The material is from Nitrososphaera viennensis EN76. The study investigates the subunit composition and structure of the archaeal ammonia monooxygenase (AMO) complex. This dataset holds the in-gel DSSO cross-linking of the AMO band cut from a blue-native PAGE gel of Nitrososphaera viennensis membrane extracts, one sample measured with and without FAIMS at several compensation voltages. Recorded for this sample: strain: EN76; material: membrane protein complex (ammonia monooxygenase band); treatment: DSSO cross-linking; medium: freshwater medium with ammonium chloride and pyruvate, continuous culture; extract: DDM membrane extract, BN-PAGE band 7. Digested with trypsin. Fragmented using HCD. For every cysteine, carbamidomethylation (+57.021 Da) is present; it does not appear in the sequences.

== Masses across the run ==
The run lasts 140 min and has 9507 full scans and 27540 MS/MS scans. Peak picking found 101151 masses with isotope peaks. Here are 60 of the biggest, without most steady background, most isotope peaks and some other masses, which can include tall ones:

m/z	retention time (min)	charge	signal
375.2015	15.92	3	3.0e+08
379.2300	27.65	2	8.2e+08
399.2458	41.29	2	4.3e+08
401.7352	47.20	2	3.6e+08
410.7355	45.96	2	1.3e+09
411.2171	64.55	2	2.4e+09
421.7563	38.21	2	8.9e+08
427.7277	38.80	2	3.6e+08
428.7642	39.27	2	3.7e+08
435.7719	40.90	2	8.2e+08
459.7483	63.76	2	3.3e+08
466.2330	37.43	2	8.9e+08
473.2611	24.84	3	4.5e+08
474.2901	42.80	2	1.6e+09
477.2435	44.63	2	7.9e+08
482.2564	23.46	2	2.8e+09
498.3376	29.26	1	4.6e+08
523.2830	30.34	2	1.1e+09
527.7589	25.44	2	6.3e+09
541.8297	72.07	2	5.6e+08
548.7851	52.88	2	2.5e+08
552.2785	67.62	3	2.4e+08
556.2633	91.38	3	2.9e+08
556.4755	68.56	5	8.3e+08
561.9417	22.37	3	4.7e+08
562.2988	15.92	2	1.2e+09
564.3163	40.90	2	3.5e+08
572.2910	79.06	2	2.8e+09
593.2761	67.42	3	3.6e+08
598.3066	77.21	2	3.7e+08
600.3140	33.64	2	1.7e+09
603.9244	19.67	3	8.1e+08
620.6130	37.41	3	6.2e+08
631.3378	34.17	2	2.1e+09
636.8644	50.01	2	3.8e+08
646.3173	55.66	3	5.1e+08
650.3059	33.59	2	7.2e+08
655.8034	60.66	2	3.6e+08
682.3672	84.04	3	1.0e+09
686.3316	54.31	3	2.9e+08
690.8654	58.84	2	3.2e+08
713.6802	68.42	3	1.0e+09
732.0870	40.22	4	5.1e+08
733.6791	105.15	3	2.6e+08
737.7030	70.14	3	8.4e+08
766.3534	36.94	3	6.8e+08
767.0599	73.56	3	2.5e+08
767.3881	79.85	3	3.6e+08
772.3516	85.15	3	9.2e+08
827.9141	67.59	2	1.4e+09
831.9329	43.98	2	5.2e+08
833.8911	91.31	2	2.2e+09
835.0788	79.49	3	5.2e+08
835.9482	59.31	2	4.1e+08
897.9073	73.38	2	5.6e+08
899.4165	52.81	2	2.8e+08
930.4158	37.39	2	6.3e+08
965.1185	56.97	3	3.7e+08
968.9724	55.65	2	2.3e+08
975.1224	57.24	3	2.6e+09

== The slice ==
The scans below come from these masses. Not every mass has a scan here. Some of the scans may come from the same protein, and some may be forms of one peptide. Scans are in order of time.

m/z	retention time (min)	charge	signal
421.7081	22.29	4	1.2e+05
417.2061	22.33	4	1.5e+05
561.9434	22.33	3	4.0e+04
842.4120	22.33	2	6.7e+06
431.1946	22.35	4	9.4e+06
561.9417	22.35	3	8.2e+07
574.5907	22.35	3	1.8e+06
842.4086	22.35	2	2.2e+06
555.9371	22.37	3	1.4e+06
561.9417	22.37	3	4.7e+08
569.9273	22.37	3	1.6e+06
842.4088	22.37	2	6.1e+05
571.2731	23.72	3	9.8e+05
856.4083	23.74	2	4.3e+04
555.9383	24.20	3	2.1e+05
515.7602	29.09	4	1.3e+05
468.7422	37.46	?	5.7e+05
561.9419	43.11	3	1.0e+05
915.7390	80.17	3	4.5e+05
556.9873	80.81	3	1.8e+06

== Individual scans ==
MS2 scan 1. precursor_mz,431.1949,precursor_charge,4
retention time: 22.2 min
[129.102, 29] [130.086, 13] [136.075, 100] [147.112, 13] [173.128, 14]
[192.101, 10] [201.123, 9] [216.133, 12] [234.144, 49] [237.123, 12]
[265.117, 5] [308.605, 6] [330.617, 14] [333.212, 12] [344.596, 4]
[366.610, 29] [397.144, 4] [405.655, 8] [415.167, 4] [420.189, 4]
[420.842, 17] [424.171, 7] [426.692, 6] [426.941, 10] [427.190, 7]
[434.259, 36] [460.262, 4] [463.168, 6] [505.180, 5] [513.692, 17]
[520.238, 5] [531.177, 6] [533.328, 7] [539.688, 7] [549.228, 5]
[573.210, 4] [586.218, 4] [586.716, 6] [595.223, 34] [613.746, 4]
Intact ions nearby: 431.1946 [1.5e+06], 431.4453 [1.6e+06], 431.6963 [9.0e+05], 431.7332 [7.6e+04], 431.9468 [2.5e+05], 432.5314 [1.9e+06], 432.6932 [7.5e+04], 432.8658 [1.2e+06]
Matched peaks:
147.112 → y1
234.144 → y2
333.212 → y3
434.259 → y4
533.328 → y5
460.262 → y9^2
520.238 → y15^3
265.117 → b2
595.223 → b11^2
129.102 → y1-H2O
130.086 → y1-NH3
216.133 → y2-H2O
586.218 → b11-H2O^2
237.123 → a2
426.692 → p-H2O^4
426.941 → p-NH3^4
173.128 → int VT-CO
201.123 → int VT
136.075 → Imm-Y
427.190 → p-NH3^4 13C
586.716 → b11-H2O^2 13C
First choice: YTDQADASGNKVTVSK and a calcium ion in place of two protons (+37.947 Da), position not fixed by the fragments 90%
Source protein: Uncharacterized protein (NVIE_016740, A0A060HS03)

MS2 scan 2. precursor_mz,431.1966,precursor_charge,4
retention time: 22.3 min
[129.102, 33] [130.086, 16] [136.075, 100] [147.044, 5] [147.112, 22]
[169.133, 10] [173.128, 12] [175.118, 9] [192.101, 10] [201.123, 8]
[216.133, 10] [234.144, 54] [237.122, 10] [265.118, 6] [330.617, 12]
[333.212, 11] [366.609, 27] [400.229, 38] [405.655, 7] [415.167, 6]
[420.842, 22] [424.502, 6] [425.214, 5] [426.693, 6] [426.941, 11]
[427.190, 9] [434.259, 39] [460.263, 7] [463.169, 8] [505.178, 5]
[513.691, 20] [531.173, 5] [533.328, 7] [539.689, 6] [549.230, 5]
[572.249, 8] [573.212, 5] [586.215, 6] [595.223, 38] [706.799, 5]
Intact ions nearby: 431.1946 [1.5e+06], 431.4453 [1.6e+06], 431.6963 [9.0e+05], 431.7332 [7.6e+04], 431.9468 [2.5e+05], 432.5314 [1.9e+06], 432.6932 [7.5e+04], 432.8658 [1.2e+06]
Matched peaks:
147.112 → y1
234.144 → y2
333.212 → y3
434.259 → y4
533.328 → y5
460.263 → y9^2
265.118 → b2
595.223 → b11^2
129.102 → y1-H2O
130.086 → y1-NH3
216.133 → y2-H2O
237.122 → a2
426.693 → p-H2O^4
426.941 → p-NH3^4
173.128 → int VT-CO
201.123 → int VT
136.075 → Imm-Y
427.190 → p-NH3^4 13C
First choice: YTDQADASGNKVTVSK with a potassium ion in place of a proton (+37.956 Da); the site is not settled 40%
Source protein: Uncharacterized protein (NVIE_016740, A0A060HS03), if the peptide is right

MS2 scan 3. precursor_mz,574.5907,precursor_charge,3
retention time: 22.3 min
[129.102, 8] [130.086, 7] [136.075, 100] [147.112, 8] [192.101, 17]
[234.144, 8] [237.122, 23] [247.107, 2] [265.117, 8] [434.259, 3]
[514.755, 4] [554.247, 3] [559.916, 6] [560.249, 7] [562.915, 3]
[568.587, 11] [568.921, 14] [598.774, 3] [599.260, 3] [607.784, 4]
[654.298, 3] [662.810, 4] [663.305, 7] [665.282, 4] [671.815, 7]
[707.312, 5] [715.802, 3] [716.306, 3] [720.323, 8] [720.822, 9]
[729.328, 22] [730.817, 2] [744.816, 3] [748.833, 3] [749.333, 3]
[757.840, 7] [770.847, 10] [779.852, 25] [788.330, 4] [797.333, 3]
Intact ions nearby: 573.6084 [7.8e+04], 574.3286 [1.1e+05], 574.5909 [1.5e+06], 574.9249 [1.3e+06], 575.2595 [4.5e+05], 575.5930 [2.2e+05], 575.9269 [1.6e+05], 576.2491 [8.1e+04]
Matched peaks:
147.112 → y1
234.144 → y2
434.259 → y4
607.784 → y12^2
671.815 → y13^2
729.328 → y14^2
779.852 → y15^2
265.117 → b2
744.816 → b14^2
788.330 → b15^2
129.102 → y1-H2O
130.086 → y1-NH3
598.774 → y12-H2O^2
662.810 → y13-H2O^2
663.305 → y13-NH3^2
720.323 → y14-H2O^2
770.847 → y15-H2O^2
247.107 → b2-H2O
237.122 → a2
568.587 → p-H2O^3
568.921 → p-NH3^3
136.075 → Imm-Y
720.822 → y14-H2O^2 13C
First choice: YTDQADASGNKVTVSK, carrying a calcium ion in place of two protons (+37.947 Da) at an undetermined site 40%
Source protein: Uncharacterized protein (NVIE_016740, A0A060HS03), if the peptide is right

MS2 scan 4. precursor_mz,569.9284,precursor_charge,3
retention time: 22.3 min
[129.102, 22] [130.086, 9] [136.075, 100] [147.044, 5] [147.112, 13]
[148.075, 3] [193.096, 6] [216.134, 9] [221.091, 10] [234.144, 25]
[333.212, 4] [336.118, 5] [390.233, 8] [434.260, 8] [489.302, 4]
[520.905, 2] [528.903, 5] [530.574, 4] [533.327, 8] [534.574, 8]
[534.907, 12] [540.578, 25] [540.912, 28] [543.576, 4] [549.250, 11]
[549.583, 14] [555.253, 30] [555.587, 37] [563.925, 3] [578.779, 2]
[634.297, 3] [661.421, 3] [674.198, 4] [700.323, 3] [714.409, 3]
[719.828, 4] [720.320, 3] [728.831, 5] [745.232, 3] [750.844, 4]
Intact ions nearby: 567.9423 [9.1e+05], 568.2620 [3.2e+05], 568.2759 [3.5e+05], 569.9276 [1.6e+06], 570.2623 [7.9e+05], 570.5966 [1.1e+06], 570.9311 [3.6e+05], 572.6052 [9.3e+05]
Matched peaks:
147.112 → y1
234.144 → y2
333.212 → y3
434.260 → y4
533.327 → y5
661.421 → y6
129.102 → y1-H2O
130.086 → y1-NH3
216.134 → y2-H2O
563.925 → p-H2O^3
136.075 → Imm-Y
First choice: YTDQADASGNKVTVSK and an aluminium ion in place of three protons (+23.958 Da), position not fixed by the fragments 40%
Source protein: Uncharacterized protein (NVIE_016740, A0A060HS03), if the peptide is right

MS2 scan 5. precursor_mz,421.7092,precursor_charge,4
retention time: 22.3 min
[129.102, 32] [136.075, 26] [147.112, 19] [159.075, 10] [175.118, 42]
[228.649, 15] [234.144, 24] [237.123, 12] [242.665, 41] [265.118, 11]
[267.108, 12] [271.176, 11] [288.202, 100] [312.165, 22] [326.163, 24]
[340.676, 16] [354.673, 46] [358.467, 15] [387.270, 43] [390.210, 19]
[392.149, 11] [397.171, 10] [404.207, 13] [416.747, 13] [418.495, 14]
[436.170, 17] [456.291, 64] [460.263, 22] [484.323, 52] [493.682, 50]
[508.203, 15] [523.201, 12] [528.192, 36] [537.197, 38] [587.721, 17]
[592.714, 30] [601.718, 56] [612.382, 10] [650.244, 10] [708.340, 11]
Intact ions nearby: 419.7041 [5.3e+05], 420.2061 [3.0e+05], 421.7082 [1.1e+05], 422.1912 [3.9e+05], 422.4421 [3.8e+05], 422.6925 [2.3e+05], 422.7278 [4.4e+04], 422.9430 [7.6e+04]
Compared with scan 1, the neutral mass is about 37.94 Da lighter. Recurring here: scan 1's b2, y1, y2 and y9^2.
Matched peaks:
147.112 → y1
234.144 → y2
416.747 → y8^2
460.263 → y9^2
265.118 → b2
508.203 → b4
129.102 → y1-H2O
237.123 → a2
136.075 → Imm-Y
First choice: YTDQADASGNKVTVSK 90%
Source protein: Uncharacterized protein (NVIE_016740, A0A060HS03)

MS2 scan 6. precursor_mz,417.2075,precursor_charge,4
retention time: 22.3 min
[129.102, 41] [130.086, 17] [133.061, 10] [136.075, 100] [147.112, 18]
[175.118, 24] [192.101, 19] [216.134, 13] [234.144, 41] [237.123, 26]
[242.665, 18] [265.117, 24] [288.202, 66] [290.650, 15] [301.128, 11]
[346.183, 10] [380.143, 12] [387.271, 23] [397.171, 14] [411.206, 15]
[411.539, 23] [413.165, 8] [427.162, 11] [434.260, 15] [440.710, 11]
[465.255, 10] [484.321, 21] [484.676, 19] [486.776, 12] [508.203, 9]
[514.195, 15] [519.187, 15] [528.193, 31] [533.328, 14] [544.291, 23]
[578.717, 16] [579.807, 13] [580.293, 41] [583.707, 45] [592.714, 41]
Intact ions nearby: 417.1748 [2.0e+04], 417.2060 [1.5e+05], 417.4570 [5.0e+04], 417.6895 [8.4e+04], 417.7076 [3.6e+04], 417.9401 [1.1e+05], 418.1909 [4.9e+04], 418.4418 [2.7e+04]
Compared with scan 5, the neutral mass is about 18.01 Da lighter. Recurring here: that scan's b2, b4, y1 and y2.
Matched peaks:
147.112 → y1
234.144 → y2
434.260 → y4
533.328 → y5
486.776 → y10^2
544.291 → y11^2
579.807 → y12^2
265.117 → b2
380.143 → b3
508.203 → b4
129.102 → y1-H2O
130.086 → y1-NH3
216.134 → y2-H2O
237.123 → a2
136.075 → Imm-Y
First choice: YTDQADAS(-18.01)GNKVTVSK 80%; or YTDQAD(-18.01)ASGNKVTVSK 5%
The site of the modification is ambiguous.
Source protein: Uncharacterized protein (NVIE_016740, A0A060HS03)

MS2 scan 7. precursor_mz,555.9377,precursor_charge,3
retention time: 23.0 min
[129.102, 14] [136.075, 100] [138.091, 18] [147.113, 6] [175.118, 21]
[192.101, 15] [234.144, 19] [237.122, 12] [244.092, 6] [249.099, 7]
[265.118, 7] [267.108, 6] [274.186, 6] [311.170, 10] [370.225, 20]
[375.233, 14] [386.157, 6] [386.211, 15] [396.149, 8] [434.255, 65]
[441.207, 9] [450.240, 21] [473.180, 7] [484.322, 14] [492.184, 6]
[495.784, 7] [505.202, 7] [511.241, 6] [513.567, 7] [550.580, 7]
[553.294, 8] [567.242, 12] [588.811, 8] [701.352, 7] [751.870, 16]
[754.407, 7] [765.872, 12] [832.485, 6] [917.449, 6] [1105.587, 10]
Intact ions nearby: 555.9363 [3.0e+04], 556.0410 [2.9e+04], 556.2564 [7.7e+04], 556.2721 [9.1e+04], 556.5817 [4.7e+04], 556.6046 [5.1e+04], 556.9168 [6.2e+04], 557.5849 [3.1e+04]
Against scan 5, this peptide measures about 18.02 Da lighter. Shared peaks include that scan's b2, y1 and y2.
Matched peaks:
147.113 → y1
234.144 → y2
434.255 → y4
832.485 → y8
495.784 → y10^2
1105.587 → y11
553.294 → y11^2
588.811 → y12^2
701.352 → y14^2
751.870 → y15^2
265.118 → b2
567.242 → b11^2
129.102 → y1-H2O
237.122 → a2
136.075 → Imm-Y
First choice: YTD(-18.01)QADASGNKVTVSK 85%
Source protein: Uncharacterized protein (NVIE_016740, A0A060HS03)

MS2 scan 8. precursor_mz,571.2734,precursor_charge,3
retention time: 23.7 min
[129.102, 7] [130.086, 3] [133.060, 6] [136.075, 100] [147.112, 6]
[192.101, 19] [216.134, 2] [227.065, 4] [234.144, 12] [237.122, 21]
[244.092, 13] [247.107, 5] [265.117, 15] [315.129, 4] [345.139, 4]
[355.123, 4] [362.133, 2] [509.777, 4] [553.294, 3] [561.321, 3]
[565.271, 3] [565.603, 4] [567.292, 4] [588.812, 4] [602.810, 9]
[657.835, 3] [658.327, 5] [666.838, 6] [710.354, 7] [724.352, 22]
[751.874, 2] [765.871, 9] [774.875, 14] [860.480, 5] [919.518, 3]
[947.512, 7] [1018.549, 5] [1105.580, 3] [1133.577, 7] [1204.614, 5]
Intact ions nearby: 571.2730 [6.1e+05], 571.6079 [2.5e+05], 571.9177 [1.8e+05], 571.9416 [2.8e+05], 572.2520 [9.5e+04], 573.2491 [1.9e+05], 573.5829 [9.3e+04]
Compared with scan 5, this peptide measures about 27.99 Da heavier. The peaks in common include that scan's b2, y1 and y2.
Matched peaks:
147.112 → y1
234.144 → y2
561.321 → y5
860.480 → y8
947.512 → y9
1018.549 → y10
509.777 → y10^2
1133.577 → y11
567.292 → y11^2
1204.614 → y12
602.810 → y12^2
666.838 → y13^2
724.352 → y14^2
774.875 → y15^2
265.117 → b2
129.102 → y1-H2O
130.086 → y1-NH3
216.134 → y2-H2O
657.835 → y13-H2O^2
658.327 → y13-NH3^2
765.871 → y15-H2O^2
247.107 → b2-H2O
362.133 → b3-H2O
237.122 → a2
565.271 → p-H2O^3
565.603 → p-NH3^3
244.092 → int DQ
315.129 → int DQA
345.139 → int TDQ
136.075 → Imm-Y
First choice: YTDQADASGNKVT(+27.99)VSK 85%
Source protein: Uncharacterized protein (NVIE_016740, A0A060HS03)

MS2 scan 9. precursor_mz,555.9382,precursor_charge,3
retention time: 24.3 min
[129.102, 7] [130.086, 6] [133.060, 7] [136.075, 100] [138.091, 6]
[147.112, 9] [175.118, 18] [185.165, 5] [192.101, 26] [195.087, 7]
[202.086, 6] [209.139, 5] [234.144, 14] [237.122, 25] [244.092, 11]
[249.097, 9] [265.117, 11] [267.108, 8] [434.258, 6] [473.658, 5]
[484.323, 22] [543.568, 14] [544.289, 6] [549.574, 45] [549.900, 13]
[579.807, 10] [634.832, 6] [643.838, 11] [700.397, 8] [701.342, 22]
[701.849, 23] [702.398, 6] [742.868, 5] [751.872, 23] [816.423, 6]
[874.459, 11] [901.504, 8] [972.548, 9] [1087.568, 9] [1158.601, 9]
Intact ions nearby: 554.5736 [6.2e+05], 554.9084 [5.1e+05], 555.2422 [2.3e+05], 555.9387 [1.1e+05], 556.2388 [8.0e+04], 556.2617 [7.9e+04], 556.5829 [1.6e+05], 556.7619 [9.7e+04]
Same precursor as scan 7. A modification may sit on another residue here, which would move the fragments between the two sites. Shared peaks include that scan's b2, y1, y2, y4, y14^2 and y15^2.
Matched peaks:
147.112 → y1
234.144 → y2
434.258 → y4
901.504 → y9
972.548 → y10
1087.568 → y11
544.289 → y11^2
1158.601 → y12
579.807 → y12^2
643.838 → y13^2
701.342 → y14^2
751.872 → y15^2
265.117 → b2
129.102 → y1-H2O
130.086 → y1-NH3
634.832 → y13-H2O^2
742.868 → y15-H2O^2
237.122 → a2
244.092 → int DQ
136.075 → Imm-Y
701.849 → y14^2 13C
First choice: YTDQADAS(-18.01)GNKVTVSK 75%; or YTDQADASGNKVT(-18.01)VSK 5%
The site of the modification is ambiguous.
Source protein: Uncharacterized protein (NVIE_016740, A0A060HS03), if the peptide is right

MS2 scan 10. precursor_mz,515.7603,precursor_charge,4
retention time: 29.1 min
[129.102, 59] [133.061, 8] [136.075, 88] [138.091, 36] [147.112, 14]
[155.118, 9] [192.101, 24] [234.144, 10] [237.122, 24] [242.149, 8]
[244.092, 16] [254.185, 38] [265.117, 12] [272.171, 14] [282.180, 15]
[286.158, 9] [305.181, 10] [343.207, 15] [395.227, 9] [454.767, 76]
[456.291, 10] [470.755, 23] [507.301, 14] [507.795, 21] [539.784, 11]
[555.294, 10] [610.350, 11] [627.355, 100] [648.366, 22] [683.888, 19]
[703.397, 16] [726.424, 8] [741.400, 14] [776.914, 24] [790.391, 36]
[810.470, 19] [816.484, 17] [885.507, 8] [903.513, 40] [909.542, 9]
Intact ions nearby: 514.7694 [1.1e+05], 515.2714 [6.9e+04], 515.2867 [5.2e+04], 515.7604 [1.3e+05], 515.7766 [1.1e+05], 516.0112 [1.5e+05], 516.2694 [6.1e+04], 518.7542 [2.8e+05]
Relative to scan 5, this peptide measures about 376.20 Da heavier. Recurring here: that scan's b2 and y1. Moved by the same mass, divided by the ion's charge: scan 5's y2 to 610.350 (y5 here), y9^2 to 648.366 (y12^2 here).
Matched peaks:
147.112 → y1
395.227 → y3
610.350 → y5
810.470 → y7
909.542 → y8
648.366 → y12^2
683.888 → y13^2
741.400 → y14^2
776.914 → y15^2
265.117 → b2
129.102 → y1-H2O
237.122 → a2
136.075 → Imm-Y
First choice: YTDQADASGNKVTVSKTFK 99%
Source protein: Uncharacterized protein (NVIE_016740, A0A060HS03)

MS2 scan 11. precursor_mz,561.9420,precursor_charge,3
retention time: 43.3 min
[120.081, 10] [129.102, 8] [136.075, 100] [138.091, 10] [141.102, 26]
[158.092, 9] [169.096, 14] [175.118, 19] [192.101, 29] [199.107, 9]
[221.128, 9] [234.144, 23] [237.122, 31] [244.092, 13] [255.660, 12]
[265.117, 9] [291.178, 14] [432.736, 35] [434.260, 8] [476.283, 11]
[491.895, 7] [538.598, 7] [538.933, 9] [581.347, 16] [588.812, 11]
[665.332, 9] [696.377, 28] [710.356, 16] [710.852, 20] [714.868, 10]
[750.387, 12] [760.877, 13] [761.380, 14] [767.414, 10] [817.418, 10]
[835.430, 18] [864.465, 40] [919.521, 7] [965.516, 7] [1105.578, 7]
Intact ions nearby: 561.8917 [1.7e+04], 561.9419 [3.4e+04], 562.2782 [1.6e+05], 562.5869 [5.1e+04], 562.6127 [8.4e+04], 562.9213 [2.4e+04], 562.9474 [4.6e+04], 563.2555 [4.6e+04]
Against scan 7, this peptide measures about 18.01 Da heavier. The peaks in common include scan 7's b2, y2, y4, y11 and y12^2. Moved by the same mass, divided by the ion's charge: that scan's y14^2 to 710.356, y15^2 to 760.877.
Matched peaks:
234.144 → y2
434.260 → y4
919.521 → y9
1105.578 → y11
588.812 → y12^2
710.356 → y14^2
760.877 → y15^2
265.117 → b2
129.102 → y1-H2O
237.122 → a2
136.075 → Imm-Y
710.852 → y14^2 13C
761.380 → y15^2 13C
First choice: YTDQADASGNKVTVSK 90%
Source protein: Uncharacterized protein (NVIE_016740, A0A060HS03)

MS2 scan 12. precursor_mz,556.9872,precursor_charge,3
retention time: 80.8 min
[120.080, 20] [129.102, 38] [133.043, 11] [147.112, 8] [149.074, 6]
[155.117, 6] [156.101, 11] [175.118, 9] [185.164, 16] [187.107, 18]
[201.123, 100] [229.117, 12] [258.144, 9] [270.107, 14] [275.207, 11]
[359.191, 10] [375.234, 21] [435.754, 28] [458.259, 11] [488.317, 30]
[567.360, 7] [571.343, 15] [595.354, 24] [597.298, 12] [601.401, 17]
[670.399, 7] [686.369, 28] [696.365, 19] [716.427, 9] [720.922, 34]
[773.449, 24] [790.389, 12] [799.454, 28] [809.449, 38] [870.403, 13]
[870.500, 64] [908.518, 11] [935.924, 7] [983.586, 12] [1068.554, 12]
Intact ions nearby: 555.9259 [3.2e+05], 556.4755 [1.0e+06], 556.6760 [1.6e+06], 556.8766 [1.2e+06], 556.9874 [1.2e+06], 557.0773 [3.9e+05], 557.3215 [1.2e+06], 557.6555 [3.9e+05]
Matched peaks: -
First choice: not identified

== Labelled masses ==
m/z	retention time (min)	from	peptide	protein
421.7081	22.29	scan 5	YTDQADASGNKVTVSK	Uncharacterized protein (A0A060HS03)
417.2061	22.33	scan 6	YTDQADAS(-18.01)GNKVTVSK (site uncertain)	Uncharacterized protein (A0A060HS03)
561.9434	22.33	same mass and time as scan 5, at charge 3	YTDQADASGNKVTVSK	Uncharacterized protein (A0A060HS03)
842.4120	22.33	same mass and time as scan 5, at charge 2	YTDQADASGNKVTVSK	Uncharacterized protein (A0A060HS03)
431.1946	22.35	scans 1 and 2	YTDQADASGNKVTVSK and a calcium ion in place of two protons (+37.947 Da), position not fixed by the fragments	Uncharacterized protein (A0A060HS03)
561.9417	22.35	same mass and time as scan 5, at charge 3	YTDQADASGNKVTVSK	Uncharacterized protein (A0A060HS03)
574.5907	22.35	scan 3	YTDQADASGNKVTVSK and a calcium ion in place of two protons (+37.947 Da), position not fixed by the fragments (only a guess)	Uncharacterized protein (A0A060HS03), if the peptide is right
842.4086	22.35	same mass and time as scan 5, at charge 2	YTDQADASGNKVTVSK	Uncharacterized protein (A0A060HS03)
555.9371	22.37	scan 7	YTD(-18.01)QADASGNKVTVSK	Uncharacterized protein (A0A060HS03)
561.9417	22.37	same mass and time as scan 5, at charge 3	YTDQADASGNKVTVSK	Uncharacterized protein (A0A060HS03)
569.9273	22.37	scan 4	YTDQADASGNKVTVSK + an aluminium ion in place of three protons (+23.958 Da) (site open) (only a guess)	Uncharacterized protein (A0A060HS03), if the peptide is right
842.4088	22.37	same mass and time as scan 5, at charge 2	YTDQADASGNKVTVSK	Uncharacterized protein (A0A060HS03)
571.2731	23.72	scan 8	YTDQADASGNKVT(+27.99)VSK	Uncharacterized protein (A0A060HS03)
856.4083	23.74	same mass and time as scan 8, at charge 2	YTDQADASGNKVT(+27.99)VSK	Uncharacterized protein (A0A060HS03)
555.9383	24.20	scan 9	YTDQADAS(-18.01)GNKVTVSK (uncertain)	Uncharacterized protein (A0A060HS03), if the peptide is right
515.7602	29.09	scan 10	YTDQADASGNKVTVSKTFK	Uncharacterized protein (A0A060HS03)
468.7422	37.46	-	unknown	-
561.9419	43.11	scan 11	YTDQADASGNKVTVSK	Uncharacterized protein (A0A060HS03)
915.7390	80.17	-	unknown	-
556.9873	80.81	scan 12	unknown	-

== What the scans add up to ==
- Scans 1, 5, 6, 7, 8, 10 and 11: 2 peptides of Uncharacterized protein (NVIE_016740, A0A060HS03). These scans cover residues 942-960 of its 1202 residues. Scans 2, 3, 4 and 9 may belong here too.